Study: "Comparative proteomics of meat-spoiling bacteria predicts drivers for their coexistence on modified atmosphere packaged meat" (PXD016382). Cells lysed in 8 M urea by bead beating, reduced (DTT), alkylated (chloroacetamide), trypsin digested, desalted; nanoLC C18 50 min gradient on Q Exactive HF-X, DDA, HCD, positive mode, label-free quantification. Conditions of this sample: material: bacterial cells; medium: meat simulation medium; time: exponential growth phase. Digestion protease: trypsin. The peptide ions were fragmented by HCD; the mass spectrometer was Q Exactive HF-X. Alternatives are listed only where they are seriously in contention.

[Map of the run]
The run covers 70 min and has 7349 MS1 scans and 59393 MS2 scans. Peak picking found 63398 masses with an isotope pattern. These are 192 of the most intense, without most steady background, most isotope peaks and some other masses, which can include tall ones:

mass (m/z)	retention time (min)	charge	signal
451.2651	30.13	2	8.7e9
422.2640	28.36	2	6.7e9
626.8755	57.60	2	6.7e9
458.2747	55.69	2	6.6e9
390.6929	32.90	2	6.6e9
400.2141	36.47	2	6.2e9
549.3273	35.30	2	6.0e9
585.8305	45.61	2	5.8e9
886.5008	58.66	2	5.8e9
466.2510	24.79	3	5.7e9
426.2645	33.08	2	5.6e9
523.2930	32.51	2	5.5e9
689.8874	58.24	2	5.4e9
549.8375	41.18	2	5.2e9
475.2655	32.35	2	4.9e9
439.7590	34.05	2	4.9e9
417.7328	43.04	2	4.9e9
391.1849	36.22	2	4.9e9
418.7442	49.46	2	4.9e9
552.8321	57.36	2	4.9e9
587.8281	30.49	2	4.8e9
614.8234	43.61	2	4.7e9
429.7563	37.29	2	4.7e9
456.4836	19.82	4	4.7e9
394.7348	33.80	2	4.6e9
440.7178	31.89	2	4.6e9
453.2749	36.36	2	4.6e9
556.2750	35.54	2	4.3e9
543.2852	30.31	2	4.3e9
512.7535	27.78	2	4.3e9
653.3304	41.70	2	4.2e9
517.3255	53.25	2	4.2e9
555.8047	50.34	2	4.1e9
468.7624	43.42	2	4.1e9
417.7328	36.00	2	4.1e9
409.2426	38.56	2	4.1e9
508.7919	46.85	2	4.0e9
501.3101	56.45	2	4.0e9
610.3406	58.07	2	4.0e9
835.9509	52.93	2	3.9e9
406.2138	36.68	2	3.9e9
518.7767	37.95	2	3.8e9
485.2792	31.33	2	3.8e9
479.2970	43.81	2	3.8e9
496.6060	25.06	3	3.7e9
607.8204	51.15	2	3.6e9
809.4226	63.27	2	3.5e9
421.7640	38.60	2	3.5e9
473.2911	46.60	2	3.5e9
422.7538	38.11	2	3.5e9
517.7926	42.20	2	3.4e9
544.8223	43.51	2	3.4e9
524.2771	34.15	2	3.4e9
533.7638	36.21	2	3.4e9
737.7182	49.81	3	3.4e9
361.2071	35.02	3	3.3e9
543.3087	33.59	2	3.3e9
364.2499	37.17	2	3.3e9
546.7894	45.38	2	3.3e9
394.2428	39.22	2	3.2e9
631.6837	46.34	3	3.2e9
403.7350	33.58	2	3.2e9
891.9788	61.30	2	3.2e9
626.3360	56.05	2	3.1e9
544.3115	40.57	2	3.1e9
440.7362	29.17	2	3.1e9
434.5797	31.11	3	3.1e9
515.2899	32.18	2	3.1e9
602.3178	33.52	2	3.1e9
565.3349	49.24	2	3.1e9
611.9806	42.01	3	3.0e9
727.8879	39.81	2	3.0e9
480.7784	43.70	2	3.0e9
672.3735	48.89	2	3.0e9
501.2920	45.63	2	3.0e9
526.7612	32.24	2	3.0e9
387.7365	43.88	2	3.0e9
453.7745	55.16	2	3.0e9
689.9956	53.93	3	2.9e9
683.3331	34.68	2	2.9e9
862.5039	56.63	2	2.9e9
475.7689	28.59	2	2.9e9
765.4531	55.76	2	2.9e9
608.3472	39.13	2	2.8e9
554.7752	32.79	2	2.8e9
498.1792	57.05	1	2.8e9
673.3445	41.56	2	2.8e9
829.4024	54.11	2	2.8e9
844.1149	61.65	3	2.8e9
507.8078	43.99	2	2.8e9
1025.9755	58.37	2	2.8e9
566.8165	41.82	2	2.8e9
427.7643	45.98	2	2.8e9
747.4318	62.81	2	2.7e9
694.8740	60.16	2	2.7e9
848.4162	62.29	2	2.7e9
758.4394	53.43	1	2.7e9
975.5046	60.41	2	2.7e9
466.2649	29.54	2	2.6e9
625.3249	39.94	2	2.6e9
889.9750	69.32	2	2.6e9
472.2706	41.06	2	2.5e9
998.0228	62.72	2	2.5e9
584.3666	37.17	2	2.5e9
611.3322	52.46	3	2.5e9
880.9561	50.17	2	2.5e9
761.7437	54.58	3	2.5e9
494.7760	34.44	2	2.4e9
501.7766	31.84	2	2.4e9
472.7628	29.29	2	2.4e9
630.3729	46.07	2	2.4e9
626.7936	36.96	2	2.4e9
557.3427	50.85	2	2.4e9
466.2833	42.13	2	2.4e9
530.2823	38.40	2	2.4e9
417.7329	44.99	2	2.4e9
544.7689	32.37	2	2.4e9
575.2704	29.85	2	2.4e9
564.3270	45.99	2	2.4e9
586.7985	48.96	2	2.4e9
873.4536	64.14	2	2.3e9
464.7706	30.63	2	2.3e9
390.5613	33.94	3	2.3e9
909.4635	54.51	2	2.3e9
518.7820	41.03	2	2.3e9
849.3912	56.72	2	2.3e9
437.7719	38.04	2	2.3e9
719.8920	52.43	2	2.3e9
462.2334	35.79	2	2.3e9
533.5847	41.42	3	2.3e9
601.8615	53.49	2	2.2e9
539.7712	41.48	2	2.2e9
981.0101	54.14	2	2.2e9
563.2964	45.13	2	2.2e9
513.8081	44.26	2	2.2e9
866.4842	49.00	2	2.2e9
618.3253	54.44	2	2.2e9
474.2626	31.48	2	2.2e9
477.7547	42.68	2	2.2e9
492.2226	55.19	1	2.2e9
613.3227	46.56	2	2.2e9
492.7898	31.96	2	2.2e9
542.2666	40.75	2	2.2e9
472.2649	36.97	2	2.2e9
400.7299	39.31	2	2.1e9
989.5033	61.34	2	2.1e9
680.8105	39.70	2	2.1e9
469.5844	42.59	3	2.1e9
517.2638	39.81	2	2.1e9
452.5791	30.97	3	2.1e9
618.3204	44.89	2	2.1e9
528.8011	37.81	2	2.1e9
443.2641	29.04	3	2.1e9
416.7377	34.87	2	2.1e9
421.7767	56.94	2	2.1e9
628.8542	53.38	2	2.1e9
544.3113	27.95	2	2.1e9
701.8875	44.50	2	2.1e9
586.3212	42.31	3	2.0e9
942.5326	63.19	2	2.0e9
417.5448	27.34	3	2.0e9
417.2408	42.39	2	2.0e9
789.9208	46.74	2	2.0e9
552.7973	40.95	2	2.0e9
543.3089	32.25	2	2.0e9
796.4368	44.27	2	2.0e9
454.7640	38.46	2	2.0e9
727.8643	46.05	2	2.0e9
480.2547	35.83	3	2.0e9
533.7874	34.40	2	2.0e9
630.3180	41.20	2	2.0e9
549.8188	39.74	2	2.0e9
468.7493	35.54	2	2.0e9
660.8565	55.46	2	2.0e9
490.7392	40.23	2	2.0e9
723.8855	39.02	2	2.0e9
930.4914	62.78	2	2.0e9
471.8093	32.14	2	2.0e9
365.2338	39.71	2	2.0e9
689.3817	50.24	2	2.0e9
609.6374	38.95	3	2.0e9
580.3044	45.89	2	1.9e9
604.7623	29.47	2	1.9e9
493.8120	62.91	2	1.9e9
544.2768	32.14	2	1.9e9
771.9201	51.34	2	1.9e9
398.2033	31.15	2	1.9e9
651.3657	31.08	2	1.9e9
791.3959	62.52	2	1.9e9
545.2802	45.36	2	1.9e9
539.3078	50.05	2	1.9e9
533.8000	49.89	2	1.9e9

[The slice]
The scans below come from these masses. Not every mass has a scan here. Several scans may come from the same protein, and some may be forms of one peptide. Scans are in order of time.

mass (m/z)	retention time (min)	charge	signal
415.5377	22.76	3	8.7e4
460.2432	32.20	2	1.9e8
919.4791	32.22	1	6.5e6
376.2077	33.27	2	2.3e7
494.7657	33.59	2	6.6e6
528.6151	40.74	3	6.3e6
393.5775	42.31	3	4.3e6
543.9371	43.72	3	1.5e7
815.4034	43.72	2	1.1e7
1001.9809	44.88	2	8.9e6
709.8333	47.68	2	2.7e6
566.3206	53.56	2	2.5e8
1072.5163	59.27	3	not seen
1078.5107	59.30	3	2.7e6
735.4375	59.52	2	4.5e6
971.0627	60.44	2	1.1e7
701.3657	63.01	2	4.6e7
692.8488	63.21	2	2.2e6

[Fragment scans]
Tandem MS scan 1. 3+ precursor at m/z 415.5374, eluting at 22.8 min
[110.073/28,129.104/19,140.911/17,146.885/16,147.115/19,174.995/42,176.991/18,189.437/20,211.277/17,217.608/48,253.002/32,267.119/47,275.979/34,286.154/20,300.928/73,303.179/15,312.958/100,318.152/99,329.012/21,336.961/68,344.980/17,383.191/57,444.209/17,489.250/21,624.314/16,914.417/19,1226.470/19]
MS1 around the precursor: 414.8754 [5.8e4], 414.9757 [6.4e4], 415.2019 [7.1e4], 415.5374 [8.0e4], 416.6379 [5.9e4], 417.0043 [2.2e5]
Explained peaks: nothing assigned
Hits: none found

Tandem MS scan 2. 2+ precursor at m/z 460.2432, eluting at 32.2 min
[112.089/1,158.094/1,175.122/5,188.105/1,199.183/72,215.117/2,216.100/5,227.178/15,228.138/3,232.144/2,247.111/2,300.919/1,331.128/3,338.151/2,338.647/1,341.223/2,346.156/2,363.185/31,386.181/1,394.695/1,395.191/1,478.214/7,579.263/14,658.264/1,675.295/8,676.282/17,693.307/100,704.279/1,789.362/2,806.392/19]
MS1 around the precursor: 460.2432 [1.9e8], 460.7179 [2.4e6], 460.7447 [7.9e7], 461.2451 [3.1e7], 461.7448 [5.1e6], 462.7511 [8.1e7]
Explained peaks:
immonium R-NH3: 112.089
y1-NH3: 158.094
y1: 175.122
int. NT-CO: 188.105
a2: 199.183
y2-NH3: 215.117
int. NT: 216.100
b2: 227.178
int. IN: 228.138
y2: 232.144
int. NTD: 331.128
y6-H2O++: 338.151
y6-NH3++: 338.647
b3: 341.223
y3-NH3: 346.156
y3: 363.185
y7-H2O++: 394.695
y7-NH3++: 395.191
y4: 478.214
y5: 579.263
y6-H2O: 675.295
y6-NH3: 676.282
y6: 693.307
y7-NH3: 789.362
y7: 806.392
Hits:
1. IINTDMGR (confidence 99%)
Protein: Thioredoxin reductase (trxB, A0A9Q3XTT5)

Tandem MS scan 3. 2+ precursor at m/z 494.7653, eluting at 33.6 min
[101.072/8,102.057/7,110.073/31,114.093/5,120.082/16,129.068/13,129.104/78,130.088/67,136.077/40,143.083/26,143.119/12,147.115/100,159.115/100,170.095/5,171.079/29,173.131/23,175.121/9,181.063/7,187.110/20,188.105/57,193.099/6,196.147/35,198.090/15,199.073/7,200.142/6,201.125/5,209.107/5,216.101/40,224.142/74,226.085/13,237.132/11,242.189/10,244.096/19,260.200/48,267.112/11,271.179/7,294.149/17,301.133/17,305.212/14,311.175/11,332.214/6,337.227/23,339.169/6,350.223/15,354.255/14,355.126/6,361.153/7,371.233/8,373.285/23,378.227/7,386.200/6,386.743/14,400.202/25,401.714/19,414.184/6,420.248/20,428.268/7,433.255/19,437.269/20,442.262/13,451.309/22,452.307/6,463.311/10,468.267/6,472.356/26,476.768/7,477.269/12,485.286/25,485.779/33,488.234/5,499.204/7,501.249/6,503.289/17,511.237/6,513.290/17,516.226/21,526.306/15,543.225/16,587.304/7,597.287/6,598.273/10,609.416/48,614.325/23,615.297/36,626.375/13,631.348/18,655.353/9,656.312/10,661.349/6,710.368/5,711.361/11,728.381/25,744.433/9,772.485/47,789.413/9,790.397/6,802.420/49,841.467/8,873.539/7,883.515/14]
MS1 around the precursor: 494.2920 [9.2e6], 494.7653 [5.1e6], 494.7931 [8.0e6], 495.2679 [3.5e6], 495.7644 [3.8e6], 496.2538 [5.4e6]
Explained peaks:
immonium Q: 101.072
a1: 102.057
y1-H2O: 129.104
y1-NH3: 130.088
y1: 147.115
a2: 216.101
b2-H2O: 226.085
y2-H2O: 242.189
b2: 244.096
y2: 260.200
b3-H2O: 339.169
y3-NH3: 371.233
y4: 503.289
y5-NH3: 614.325
y5: 631.348
y6: 744.433
Hits:
1. ENIQDQLK as its M+1 isotope (confidence 85%)
Protein: Polysaccharide biosynthesis protein (KIJ12_08310, A0A9Q3SZW6)
Probable second peptide in the scan: NTYHVILK (2+), giving y3 373.285, y4 472.356, b4 516.226, y5 609.416, b5 615.297, b6 728.381, y6 772.485, b7 841.467

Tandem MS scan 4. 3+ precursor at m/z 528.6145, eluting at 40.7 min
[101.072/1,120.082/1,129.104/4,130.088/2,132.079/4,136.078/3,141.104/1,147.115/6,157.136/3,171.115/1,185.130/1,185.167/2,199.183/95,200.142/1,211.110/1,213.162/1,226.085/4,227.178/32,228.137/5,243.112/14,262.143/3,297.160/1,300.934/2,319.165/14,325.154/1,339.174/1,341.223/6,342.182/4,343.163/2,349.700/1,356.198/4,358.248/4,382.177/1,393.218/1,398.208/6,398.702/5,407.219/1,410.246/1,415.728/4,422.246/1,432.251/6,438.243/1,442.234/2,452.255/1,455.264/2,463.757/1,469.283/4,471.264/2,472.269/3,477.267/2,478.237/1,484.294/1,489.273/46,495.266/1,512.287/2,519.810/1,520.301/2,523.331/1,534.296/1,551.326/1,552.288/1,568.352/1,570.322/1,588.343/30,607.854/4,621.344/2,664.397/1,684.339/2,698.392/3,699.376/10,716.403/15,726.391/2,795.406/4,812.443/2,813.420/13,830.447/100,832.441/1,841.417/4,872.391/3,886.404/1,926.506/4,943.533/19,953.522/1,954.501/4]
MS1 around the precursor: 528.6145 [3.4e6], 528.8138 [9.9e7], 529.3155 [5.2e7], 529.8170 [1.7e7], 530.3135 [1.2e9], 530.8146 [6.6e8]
Explained peaks: nothing assigned
Hits: no confident match

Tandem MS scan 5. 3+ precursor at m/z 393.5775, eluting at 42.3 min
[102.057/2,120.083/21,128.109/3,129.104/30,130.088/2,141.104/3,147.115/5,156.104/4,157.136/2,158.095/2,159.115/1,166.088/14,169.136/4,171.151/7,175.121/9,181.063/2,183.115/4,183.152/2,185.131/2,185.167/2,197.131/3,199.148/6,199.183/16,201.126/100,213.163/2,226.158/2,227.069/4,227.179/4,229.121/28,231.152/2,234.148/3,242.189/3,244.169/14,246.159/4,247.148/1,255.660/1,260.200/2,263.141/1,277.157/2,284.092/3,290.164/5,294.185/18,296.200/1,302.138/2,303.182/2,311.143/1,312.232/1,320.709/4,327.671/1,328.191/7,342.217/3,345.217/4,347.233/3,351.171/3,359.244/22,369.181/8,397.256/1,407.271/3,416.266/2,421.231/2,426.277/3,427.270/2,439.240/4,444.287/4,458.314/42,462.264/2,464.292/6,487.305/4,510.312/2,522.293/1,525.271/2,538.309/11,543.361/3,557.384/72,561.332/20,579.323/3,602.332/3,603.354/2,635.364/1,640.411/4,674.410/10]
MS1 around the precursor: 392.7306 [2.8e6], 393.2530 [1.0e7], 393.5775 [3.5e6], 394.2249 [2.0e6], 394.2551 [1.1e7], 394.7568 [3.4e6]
Explained peaks:
immonium F: 120.083
y1-H2O: 129.104
y1-NH3: 130.088
y1: 147.115
y2-H2O: 226.158
y2: 244.169
y6++: 320.709
y3-NH3: 328.191
y3: 345.217
b3-H2O: 421.231
y4-H2O: 426.277
b3: 439.240
y4: 444.287
a4: 510.312
b4: 538.309
y5: 543.361
b5: 635.364
y6: 640.411
Hits:
1. KYFVPVVTPK as its M+1 isotope (confidence 90%)
Protein: 2-dehydropantoate 2-reductase (C122C_0393, A0ABM9V1S5)

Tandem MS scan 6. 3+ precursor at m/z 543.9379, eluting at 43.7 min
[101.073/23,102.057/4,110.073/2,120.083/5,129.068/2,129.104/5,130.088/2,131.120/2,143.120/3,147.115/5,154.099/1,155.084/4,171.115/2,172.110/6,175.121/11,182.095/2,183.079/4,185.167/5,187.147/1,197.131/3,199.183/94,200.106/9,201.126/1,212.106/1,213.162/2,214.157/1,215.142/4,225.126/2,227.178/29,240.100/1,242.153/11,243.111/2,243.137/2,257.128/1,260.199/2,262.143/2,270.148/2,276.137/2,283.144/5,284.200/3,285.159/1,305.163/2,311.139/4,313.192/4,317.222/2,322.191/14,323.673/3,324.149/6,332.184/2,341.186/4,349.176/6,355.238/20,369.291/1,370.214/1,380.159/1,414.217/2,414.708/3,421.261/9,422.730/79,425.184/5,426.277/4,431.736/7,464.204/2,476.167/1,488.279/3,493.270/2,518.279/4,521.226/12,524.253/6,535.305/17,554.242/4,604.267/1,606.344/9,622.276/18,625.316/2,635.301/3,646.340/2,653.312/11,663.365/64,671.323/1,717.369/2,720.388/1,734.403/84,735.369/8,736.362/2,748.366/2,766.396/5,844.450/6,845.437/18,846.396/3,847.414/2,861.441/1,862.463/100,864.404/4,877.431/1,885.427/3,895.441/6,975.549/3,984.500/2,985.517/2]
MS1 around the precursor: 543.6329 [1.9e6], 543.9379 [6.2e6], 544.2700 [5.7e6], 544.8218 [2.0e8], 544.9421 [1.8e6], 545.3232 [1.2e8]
Explained peaks:
immonium E: 102.057
immonium H: 110.073
y1-H2O: 129.104
y1-NH3: 130.088
y1: 147.115
y2: 262.143
b2: 324.149
y3: 349.176
y4: 464.204
y5: 521.226
b4: 554.242
y6-H2O: 604.267
y6: 622.276
a5: 625.316
b5-H2O: 635.301
b5: 653.312
b6: 766.396
y8-H2O: 846.396
y8: 864.404
b7-H2O: 877.431
b7: 895.441
Hits:
1. WHTEVIEITGDSDK (confidence 90%)
Protein: Thioredoxin reductase (trxB, A0A9Q3XTT5)
Probable second peptide in the scan: LIQAGANVFR (2+), giving y1 175.121, b2 227.178, y2 322.191, b3 355.238, y3 421.261, b4 426.277, y4 535.305, y5 606.344, y6 663.365, y7 734.403, y8 862.463, y9 975.549

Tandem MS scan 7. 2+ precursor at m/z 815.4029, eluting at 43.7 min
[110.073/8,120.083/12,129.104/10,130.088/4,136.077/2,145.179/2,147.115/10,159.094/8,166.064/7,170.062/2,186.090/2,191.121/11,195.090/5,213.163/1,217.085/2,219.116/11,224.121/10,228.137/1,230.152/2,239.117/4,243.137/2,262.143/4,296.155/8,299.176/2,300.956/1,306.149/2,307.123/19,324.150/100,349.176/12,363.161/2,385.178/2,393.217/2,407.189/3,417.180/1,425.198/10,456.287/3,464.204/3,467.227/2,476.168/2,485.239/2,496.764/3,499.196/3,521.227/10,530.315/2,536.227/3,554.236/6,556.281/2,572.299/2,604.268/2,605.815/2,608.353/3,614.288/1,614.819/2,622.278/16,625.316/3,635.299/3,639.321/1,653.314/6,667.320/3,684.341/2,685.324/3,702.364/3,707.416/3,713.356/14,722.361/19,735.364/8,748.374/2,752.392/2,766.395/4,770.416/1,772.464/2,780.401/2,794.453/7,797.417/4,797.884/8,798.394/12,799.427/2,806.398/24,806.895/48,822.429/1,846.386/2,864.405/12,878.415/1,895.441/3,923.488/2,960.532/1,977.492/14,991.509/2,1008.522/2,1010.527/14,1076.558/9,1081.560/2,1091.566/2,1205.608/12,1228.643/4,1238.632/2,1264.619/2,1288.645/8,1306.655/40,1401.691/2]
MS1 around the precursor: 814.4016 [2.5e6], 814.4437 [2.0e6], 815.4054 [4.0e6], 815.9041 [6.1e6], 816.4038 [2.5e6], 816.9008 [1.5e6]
The same neutral mass as scan 6, in a different charge state and at about the same time. The peaks in common include scan 6's b7, y1, y2, y3, y4, y5, y6 and y8.
Explained peaks:
immonium H: 110.073
y1-H2O: 129.104
y1-NH3: 130.088
y1: 147.115
immonium W: 159.094
int. VI: 213.163
int. HT: 239.117
int. IE: 243.137
y2: 262.143
a2: 296.155
b2: 324.150
y3: 349.176
b3-H2O: 407.189
b3: 425.198
y4: 464.204
int. HTEV: 467.227
y5: 521.227
b4-H2O: 536.227
y6-H2O: 604.268
y6: 622.278
a5: 625.316
b5-H2O: 635.299
b5: 653.314
y13-H2O++: 713.356
y13++: 722.361
y7: 735.364
b6: 766.395
precursor-H2O++: 806.398
precursor-NH3++: 806.895
y8: 864.405
b7: 895.441
y9: 977.492
b8: 1008.522
y10: 1076.558
b9-H2O: 1091.566
y11: 1205.608
y12-H2O: 1288.645
y12: 1306.655
Hits:
1. WHTEVIEITGDSDK (confidence 99%)
Protein: Thioredoxin reductase (trxB, A0A9Q3XTT5)

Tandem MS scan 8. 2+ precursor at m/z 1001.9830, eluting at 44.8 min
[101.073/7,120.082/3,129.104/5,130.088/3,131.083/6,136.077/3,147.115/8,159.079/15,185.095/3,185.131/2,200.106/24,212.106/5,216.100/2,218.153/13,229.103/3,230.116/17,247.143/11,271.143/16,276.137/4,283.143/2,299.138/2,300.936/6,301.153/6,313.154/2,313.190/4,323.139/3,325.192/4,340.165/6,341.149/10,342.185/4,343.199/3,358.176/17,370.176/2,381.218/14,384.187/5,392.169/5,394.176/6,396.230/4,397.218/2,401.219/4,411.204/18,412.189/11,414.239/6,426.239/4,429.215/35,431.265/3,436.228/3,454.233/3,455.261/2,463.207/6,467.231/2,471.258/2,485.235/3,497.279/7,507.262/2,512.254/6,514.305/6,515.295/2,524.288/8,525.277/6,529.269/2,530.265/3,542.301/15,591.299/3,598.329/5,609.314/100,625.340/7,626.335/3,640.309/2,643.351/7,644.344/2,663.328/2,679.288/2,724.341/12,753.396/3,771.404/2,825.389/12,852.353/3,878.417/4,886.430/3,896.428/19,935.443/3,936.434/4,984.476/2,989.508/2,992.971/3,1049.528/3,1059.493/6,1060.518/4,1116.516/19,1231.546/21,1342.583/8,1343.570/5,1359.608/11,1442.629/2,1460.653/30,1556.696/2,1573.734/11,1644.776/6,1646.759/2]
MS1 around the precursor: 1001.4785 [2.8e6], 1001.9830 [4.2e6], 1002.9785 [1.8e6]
Explained peaks:
immonium Q: 101.073
y1-H2O: 129.104
y1-NH3: 130.088
a2: 131.083
immonium Y: 136.077
y1: 147.115
b2: 159.079
int. AL: 185.131
int. AQ: 200.106
b3-H2O: 212.106
y2: 218.153
int. PM: 229.103
b3: 230.116
int. AAQ: 271.143
int. QAL: 313.190
int. LTQ-H2O: 325.192
b4-H2O: 340.165
b4-NH3: 341.149
int. LTQ: 343.199
b4: 358.176
y3: 381.218
int. PMY: 392.169
a5: 401.219
b5-H2O: 411.204
b5-NH3: 412.189
int. QALT: 414.239
b5: 429.215
int. PMYA: 463.207
a6: 514.305
b6-H2O: 524.288
b6-NH3: 525.277
b6: 542.301
y5: 609.314
b7-H2O: 625.340
b7: 643.351
y6: 724.341
b8-H2O: 753.396
b8: 771.404
y7: 825.389
y8-H2O: 878.417
b9: 886.430
y8: 896.428
precursor-NH3++: 992.971
y9: 1059.493
y10: 1116.516
y11: 1231.546
y12-NH3: 1342.583
y12: 1359.608
y13: 1460.653
y14: 1573.734
y15: 1644.776
Hits:
1. SAAQALTQDGYATDPMYAK as its M+1 isotope (confidence 99%)
Protein: Glycoside hydrolase family 73 protein (KIJ12_03295, A0A9Q3XV42)

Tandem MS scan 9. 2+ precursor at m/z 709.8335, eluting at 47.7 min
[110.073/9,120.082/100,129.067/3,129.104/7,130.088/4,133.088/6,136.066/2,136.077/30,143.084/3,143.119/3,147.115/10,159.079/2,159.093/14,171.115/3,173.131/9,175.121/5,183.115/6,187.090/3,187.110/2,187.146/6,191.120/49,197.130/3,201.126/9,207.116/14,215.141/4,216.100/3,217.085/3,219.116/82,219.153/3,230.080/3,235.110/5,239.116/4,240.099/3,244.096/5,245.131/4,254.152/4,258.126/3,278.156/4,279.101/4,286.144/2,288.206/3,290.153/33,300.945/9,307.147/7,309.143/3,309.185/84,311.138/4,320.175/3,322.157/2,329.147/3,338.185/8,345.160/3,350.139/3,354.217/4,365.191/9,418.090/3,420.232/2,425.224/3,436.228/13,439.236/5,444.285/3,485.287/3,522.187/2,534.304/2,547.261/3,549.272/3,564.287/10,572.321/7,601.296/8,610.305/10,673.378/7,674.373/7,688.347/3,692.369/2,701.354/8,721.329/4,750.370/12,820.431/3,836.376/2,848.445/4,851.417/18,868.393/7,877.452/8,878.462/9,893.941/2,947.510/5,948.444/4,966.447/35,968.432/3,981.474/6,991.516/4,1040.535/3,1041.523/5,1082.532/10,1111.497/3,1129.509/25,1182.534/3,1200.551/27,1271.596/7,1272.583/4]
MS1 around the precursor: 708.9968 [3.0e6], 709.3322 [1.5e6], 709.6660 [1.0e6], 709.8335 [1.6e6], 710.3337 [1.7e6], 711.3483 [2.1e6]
Explained peaks:
immonium F: 120.082
y1-H2O: 129.104
y1-NH3: 130.088
immonium Y: 136.077
int. AA: 143.084
y1: 147.115
int. AS: 159.079
immonium W: 159.093
a2: 191.120
int. AY-CO: 207.116
int. DT: 217.085
b2: 219.116
int. AY: 235.110
y2: 278.156
int. YD: 279.101
b3: 290.153
int. AYD: 350.139
y3: 365.191
y4: 436.228
y5-NH3: 547.261
y5: 564.287
y6: 750.370
y7: 851.417
y8-H2O: 948.444
y8: 966.447
y9-H2O: 1111.497
y9: 1129.509
y10-H2O: 1182.534
y10: 1200.551
y11: 1271.596
Hits:
1. FAAYDTWQASMK (confidence 99%)
Protein: Glycoside hydrolase family 73 protein (KIJ12_03295, A0A9Q3XV42)

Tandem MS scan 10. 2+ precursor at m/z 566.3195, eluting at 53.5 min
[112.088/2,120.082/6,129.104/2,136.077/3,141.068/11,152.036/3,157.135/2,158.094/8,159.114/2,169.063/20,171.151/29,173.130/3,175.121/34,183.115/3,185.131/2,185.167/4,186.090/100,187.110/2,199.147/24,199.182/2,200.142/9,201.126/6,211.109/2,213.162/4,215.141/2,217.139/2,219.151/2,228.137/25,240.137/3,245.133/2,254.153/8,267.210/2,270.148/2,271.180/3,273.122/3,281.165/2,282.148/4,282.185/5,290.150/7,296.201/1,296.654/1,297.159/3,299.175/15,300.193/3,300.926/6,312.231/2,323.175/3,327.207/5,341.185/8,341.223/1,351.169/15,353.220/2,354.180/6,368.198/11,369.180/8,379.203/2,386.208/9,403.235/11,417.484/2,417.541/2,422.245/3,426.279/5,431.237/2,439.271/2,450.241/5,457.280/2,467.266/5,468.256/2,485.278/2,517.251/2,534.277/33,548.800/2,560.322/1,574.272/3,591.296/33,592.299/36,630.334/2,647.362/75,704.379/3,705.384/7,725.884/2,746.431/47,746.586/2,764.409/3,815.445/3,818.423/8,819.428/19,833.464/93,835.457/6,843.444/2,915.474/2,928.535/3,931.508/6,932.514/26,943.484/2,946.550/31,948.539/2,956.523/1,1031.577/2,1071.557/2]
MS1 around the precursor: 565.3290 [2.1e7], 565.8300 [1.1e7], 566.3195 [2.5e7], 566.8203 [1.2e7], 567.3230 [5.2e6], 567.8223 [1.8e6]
Explained peaks:
immonium R-NH3: 112.088
a2: 158.094
int. SV-CO: 159.114
b2-NH3: 169.063
int. LS-CO: 173.130
y1: 175.121
int. LS-H2O: 183.115
int. VL-CO: 185.167
b2: 186.090
int. SV: 187.110
int. NL-CO: 200.142
int. LS: 201.126
int. VL: 213.162
int. LM-CO: 217.139
int. NL: 228.137
int. LM: 245.133
a3: 271.180
y2-NH3: 273.122
b3-H2O: 281.165
b3-NH3: 282.148
int. LSV-H2O: 282.185
y2: 290.150
b3: 299.175
int. LSV: 300.193
b4-H2O: 368.198
b4-NH3: 369.180
b4: 386.208
y3: 403.235
int. SVLM: 431.237
a5: 457.280
b5-H2O: 467.266
b5-NH3: 468.256
b5: 485.278
y4-NH3: 517.251
y4: 534.277
y5-NH3: 630.334
y5: 647.362
y6: 746.431
y7: 833.464
y8-H2O: 928.535
y8: 946.550
Hits:
1. ANLSVLMLDR (confidence 99%)
Protein: Thioredoxin reductase (trxB, A0A9Q3XTT5)

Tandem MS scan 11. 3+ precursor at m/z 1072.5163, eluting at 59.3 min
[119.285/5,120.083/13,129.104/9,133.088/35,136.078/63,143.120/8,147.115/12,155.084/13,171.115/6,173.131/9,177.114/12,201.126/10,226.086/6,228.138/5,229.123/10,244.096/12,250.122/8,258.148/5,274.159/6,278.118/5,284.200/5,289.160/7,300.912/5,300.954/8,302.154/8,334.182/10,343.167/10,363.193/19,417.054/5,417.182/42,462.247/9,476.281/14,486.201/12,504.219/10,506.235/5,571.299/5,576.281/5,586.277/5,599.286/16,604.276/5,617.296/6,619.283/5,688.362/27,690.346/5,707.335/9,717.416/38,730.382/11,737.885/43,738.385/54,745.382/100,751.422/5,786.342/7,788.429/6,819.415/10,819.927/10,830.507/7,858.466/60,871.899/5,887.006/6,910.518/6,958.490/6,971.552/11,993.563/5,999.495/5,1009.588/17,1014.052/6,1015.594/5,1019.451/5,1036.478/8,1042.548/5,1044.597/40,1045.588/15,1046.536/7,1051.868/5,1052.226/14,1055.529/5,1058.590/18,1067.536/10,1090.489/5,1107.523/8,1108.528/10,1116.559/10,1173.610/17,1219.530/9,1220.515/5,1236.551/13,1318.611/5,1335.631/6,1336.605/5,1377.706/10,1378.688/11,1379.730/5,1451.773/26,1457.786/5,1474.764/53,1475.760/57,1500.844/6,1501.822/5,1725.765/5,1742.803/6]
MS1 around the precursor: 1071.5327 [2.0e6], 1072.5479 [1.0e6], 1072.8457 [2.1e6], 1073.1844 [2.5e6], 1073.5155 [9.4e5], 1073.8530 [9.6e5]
Explained peaks:
immonium F: 120.083
y1-H2O: 129.104
immonium Y: 136.078
a2: 143.120
y1: 147.115
b2: 171.115
y2-H2O: 258.148
int. YGG: 278.118
int. ILG: 284.200
int. PGF: 302.154
b3: 334.182
int. VEN: 343.167
y3: 363.193
int. PGFD: 417.182
y4: 476.281
int. ENYP: 504.219
int. VENY: 506.235
b6: 576.281
y6: 688.362
b7: 707.335
y14++: 737.885
y14++ isotope: 738.385
y7: 745.382
y15++: 819.415
y8: 858.466
y9: 971.552
b10-NH3: 1019.451
b10: 1036.478
y10: 1058.590
b11-NH3: 1090.489
y11: 1173.610
b12-NH3: 1219.530
b12: 1236.551
b13: 1335.631
y13: 1377.706
y14: 1474.764
y14 isotope: 1475.760
Hits:
1. GIYGGQMNNTAEVENYPGFDSILGPDLSEK (confidence 99%)
Protein: Thioredoxin reductase (trxB, A0A9Q3XTT5)

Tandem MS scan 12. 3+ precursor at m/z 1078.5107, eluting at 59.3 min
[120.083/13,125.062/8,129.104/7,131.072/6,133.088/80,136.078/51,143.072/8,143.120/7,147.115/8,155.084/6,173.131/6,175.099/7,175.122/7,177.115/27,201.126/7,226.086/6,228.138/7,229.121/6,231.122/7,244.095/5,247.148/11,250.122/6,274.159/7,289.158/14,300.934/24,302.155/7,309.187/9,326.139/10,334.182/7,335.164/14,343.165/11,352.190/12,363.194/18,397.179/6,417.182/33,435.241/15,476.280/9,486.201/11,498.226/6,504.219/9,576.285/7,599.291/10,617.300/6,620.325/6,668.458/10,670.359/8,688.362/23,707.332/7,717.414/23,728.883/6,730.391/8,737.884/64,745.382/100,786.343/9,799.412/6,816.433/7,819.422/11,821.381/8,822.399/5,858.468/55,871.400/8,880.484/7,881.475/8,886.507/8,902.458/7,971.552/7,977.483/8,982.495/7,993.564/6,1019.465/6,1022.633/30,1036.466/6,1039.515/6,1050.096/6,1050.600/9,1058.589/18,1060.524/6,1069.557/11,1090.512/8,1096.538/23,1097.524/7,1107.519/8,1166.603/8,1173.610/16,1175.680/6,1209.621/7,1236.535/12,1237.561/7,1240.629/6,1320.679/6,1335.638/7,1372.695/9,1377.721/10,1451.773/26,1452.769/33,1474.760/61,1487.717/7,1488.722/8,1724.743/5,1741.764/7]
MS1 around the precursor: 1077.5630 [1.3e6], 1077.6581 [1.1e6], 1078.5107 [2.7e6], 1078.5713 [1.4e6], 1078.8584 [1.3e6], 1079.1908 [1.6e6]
Explained peaks:
immonium F: 120.083
y1-H2O: 129.104
immonium Y: 136.078
a2: 143.120
y1: 147.115
b3: 334.182
int. VEN: 343.165
y3: 363.194
y4: 476.280
b6: 576.285
y6-H2O: 670.359
y6: 688.362
b7: 707.332
y7: 745.382
b8: 821.381
y8: 858.468
y9: 971.552
b10: 1036.466
y10: 1058.589
b11: 1107.519
y11: 1173.610
b12: 1236.535
y12: 1320.679
b13: 1335.638
y13: 1377.721
b16-NH3: 1724.743
b16: 1741.764
Hits:
1. GIYGGQMNNTAEVENYP(ox)GFDSILGPDLSEK as its M+2 isotope (confidence 30%)
2. GIYGGQM(ox)NNTAEVENYPGFDSILGPDLSEK as its M+2 isotope (confidence 25%)
3. GIYGGQM(ox)NN(deam)TAEVENYPGFDSILGPDLSEK as its M+1 isotope (confidence 15%)
4. GIYGGQM(ox)N(deam)NTAEVENYPGFDSILGPDLSEK as its M+1 isotope (confidence 15%)
Protein: Thioredoxin reductase (trxB, A0A9Q3XTT5)

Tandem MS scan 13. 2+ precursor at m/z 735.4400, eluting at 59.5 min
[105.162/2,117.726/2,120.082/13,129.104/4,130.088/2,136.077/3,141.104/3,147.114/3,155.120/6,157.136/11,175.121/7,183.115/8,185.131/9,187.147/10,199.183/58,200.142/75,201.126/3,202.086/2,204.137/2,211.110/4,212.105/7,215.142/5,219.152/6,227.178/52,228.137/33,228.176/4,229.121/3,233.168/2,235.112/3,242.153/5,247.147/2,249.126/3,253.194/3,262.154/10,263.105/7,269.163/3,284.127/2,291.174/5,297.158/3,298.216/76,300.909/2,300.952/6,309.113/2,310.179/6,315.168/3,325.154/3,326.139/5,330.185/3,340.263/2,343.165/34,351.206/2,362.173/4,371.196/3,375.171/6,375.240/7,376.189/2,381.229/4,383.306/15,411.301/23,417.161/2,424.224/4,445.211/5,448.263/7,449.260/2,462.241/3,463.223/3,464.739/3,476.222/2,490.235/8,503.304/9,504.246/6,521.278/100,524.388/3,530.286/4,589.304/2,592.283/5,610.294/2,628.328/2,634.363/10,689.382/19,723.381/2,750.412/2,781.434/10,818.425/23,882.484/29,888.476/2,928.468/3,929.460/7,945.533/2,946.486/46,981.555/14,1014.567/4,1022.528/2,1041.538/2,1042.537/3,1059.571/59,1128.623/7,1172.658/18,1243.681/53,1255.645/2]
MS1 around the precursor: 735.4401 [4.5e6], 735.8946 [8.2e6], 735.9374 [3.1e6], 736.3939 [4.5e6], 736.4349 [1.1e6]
Explained peaks:
int. IA-CO: 157.136
y1: 175.121
int. LS-H2O: 183.115
int. IA: 185.131
a2: 199.183
int. LS: 201.126
b2: 227.178
int. IQ: 242.153
y2: 262.154
b3: 298.216
int. IQE: 371.196
y3: 375.240
a4: 383.306
b4: 411.301
y7-H2O++: 464.739
y4: 503.304
b5: 524.388
y8++: 530.286
y5: 689.382
y6: 818.425
y7-H2O: 928.468
y7-NH3: 929.460
y7: 946.486
y8-NH3: 1042.537
y8: 1059.571
y9: 1172.658
Hits:
1. LIAIIQEWQLSR (confidence 99%)
Protein: Glycoside hydrolase family 73 protein (KIJ12_03295, A0A9Q3XV42)
Probable second peptide in the scan: NIDFVTFIPNYK (2+), giving y1 147.114, b2 228.137, y2 310.179, b3 343.165, y3 424.224, b4 490.235, y4 521.278, b5 589.304, y5 634.363, y6 781.434, y7 882.484, y8 981.555, y9 1128.623

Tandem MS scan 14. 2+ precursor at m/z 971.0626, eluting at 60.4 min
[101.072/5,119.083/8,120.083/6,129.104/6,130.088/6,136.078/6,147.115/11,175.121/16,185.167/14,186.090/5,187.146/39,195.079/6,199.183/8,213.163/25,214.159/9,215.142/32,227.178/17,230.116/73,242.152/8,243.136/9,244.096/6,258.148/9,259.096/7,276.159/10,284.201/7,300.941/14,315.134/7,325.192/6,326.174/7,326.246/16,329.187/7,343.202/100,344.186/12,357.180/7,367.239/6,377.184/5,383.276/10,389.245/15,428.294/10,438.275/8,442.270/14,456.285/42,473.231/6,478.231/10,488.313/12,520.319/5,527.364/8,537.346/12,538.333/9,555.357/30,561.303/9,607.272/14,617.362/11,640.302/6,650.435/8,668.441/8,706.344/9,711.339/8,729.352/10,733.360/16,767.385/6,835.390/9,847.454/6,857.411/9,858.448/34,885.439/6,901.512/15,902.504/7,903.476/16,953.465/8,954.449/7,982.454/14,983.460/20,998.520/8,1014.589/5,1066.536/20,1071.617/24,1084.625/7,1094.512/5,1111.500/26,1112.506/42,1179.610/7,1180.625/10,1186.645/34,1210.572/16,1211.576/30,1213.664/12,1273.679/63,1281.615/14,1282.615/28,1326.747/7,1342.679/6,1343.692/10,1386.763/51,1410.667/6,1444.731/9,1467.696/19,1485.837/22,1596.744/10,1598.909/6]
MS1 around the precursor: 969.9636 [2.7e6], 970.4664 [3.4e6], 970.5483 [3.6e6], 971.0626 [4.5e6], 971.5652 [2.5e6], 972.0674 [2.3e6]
Explained peaks:
immonium Q: 101.072
y1-H2O: 129.104
y1-NH3: 130.088
y1: 147.115
int. LV-CO: 185.167
int. LL-CO: 199.183
int. LV: 213.163
int. QL-CO: 214.159
int. IE-CO: 215.142
int. LL: 227.178
b2: 230.116
int. QL: 242.152
int. IE: 243.136
y2-H2O: 258.148
y2: 276.159
b3-H2O: 325.192
b3-NH3: 326.174
int. LLV: 326.246
b3: 343.202
int. NIE: 357.180
y3: 389.245
a4: 428.294
b4-H2O: 438.275
b4: 456.285
y4: 488.313
a5: 527.364
b5-H2O: 537.346
b5-NH3: 538.333
b5: 555.357
y5: 617.362
b6-H2O: 650.435
b6: 668.441
y8: 901.512
y9: 1014.589
y10: 1071.617
y11: 1186.645
y12: 1273.679
y13: 1386.763
y14: 1485.837
y15: 1598.909
Hits:
1. TQLLVLSN(deam)GLGNIEVIEK (confidence 99%)
Protein: 2-dehydropantoate 2-reductase (C122C_0393, A0ABM9V1S5)

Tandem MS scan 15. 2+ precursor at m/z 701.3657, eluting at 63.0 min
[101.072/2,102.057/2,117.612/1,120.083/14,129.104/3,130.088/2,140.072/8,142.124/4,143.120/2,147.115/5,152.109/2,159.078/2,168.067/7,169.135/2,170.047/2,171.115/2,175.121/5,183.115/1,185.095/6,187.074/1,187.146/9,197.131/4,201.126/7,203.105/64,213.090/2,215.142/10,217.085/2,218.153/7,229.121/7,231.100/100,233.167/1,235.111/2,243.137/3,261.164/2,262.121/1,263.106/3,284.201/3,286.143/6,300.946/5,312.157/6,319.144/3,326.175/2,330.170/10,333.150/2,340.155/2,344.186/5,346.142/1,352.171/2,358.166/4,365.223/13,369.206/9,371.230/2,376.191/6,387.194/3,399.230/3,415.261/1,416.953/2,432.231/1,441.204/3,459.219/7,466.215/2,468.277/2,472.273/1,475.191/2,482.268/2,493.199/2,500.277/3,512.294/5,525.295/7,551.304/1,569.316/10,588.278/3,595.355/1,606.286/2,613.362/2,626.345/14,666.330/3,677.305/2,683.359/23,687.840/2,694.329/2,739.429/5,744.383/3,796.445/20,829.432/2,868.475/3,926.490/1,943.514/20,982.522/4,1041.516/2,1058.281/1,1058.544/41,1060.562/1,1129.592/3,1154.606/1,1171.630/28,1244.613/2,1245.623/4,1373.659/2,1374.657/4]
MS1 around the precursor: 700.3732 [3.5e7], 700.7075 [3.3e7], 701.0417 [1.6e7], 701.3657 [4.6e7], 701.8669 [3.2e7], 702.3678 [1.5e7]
Explained peaks:
immonium E: 102.057
immonium F: 120.083
y1-H2O: 129.104
y1-NH3: 130.088
y1: 147.115
y2-NH3: 201.126
a2: 203.105
b2-H2O: 213.090
y2: 218.153
int. ID: 229.121
b2: 231.100
int. FL-CO: 233.167
int. DF-CO: 235.111
int. EI: 243.137
int. FL: 261.164
int. DF: 263.106
int. NGF: 319.144
b3-H2O: 326.175
int. EID-H2O: 340.155
b3: 344.186
int. GFF: 352.171
int. EID: 358.166
y3: 365.223
int. IDF: 376.191
int. FLNG: 432.231
b4-H2O: 441.204
b4: 459.219
int. NGFF: 466.215
y4: 512.294
y5: 569.316
b5-H2O: 588.278
b5: 606.286
y6-NH3: 666.330
y6: 683.359
y7: 796.445
y8-NH3: 926.490
y8: 943.514
y9-NH3: 1041.516
y9: 1058.544
y10-NH3: 1154.606
y10: 1171.630
Hits:
1. TEIDFLNGFFAK (confidence 99%)
Protein: 2-dehydropantoate 2-reductase (C122C_0393, A0ABM9V1S5)
Probable second peptide in the scan: LTDLGIIEDFNEITGVGHR (3+), giving y1 175.121, b2 215.142, b3 330.170, y3 369.206, y4 468.277, b5 500.277, y5 525.295, b6 613.362, y6 626.345, y7 739.429, y8 868.475, y9 982.522, y10 1129.592, y11 1244.613, y12 1373.659

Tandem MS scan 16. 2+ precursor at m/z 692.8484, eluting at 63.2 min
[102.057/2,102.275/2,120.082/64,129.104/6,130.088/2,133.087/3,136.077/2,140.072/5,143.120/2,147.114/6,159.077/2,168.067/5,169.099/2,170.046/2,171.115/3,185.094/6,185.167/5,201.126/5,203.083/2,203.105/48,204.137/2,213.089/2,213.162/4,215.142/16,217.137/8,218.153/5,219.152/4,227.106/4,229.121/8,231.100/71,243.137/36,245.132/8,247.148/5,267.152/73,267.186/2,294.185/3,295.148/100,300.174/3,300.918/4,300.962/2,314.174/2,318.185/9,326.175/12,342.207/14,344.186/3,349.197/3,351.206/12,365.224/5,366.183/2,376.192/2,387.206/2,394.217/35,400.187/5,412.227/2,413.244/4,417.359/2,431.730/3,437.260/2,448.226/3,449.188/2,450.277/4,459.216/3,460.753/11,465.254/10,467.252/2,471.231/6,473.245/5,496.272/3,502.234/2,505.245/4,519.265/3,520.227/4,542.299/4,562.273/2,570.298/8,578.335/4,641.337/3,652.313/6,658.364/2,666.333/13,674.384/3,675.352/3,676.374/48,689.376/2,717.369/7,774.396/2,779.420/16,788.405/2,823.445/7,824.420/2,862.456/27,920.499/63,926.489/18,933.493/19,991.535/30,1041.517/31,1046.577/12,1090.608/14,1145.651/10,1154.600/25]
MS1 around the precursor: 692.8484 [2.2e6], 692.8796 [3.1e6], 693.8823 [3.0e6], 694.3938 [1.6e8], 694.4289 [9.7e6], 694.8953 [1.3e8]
Relative to scan 15, the neutral mass is about 17.03 Da lighter. Recurring here: that scan's b2, b3, b4, y1, y2 and y3. Moved by the same mass: that scan's y6 to 666.333, y7 to 779.420, y8 to 926.489, y9 to 1041.517, y10 to 1154.600.
Explained peaks:
immonium E: 102.057
immonium F: 120.082
y1-H2O: 129.104
y1-NH3: 130.088
y1: 147.114
y2-NH3: 201.126
a2: 203.105
b2-H2O: 213.089
y2: 218.153
b2: 231.100
b3-H2O: 326.175
b3: 344.186
y3: 365.224
int. FFA: 366.183
int. IDF: 376.192
int. N(-nh3)GFF: 449.188
b4: 459.216
y6: 666.333
y7: 779.420
y8: 926.489
y9: 1041.517
y10: 1154.600
Hits:
1. TEIDFLN(-nh3)GFFAK (confidence 70%)
Protein: 2-dehydropantoate 2-reductase (C122C_0393, A0ABM9V1S5), if the peptide is right

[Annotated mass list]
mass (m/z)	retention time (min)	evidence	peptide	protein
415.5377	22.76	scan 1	unlabelled	-
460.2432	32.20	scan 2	IINTDMGR	trxB
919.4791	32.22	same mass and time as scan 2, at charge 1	IINTDMGR	trxB
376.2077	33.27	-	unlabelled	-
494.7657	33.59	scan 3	ENIQDQLK as its M+1 isotope	Polysaccharide biosynthesis protein (A0A9Q3SZW6)
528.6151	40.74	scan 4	unlabelled	-
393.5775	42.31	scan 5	KYFVPVVTPK as its M+1 isotope	2-dehydropantoate 2-reductase (A0ABM9V1S5)
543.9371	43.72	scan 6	WHTEVIEITGDSDK	trxB
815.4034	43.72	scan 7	WHTEVIEITGDSDK	trxB
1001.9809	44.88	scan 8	SAAQALTQDGYATDPMYAK as its M+1 isotope	Glycoside hydrolase family 73 protein (A0A9Q3XV42)
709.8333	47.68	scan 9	FAAYDTWQASMK	Glycoside hydrolase family 73 protein (A0A9Q3XV42)
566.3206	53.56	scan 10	ANLSVLMLDR	trxB
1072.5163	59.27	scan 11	GIYGGQMNNTAEVENYPGFDSILGPDLSEK	trxB
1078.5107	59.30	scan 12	GIYGGQMNNTAEVENYP(ox)GFDSILGPDLSEK as its M+2 isotope (modification uncertain)	trxB
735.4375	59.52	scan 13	LIAIIQEWQLSR	Glycoside hydrolase family 73 protein (A0A9Q3XV42)
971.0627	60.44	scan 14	TQLLVLSN(deam)GLGNIEVIEK	2-dehydropantoate 2-reductase (A0ABM9V1S5)
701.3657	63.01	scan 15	TEIDFLNGFFAK	2-dehydropantoate 2-reductase (A0ABM9V1S5)
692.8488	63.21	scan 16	TEIDFLN(-nh3)GFFAK (uncertain)	2-dehydropantoate 2-reductase (A0ABM9V1S5), if the peptide is right

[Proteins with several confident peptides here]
- Scans 2, 6, 7, 10, 11 and 12: 4 peptides of Thioredoxin reductase (trxB, A0A9Q3XTT5). These scans cover residues 28-67, 95-102 and 200-213 of its 317 residues.
- Scans 5, 14 and 15: 3 peptides of 2-dehydropantoate 2-reductase (C122C_0393, A0ABM9V1S5). These scans cover residues 55-64, 97-114 and 267-278 of its 317 residues. Scan 16 may belong here too.
- Scans 8, 9 and 13: 3 peptides of Glycoside hydrolase family 73 protein (KIJ12_03295, A0A9Q3XV42). These scans cover residues 134-145, 173-191 and 193-204 of its 210 residues.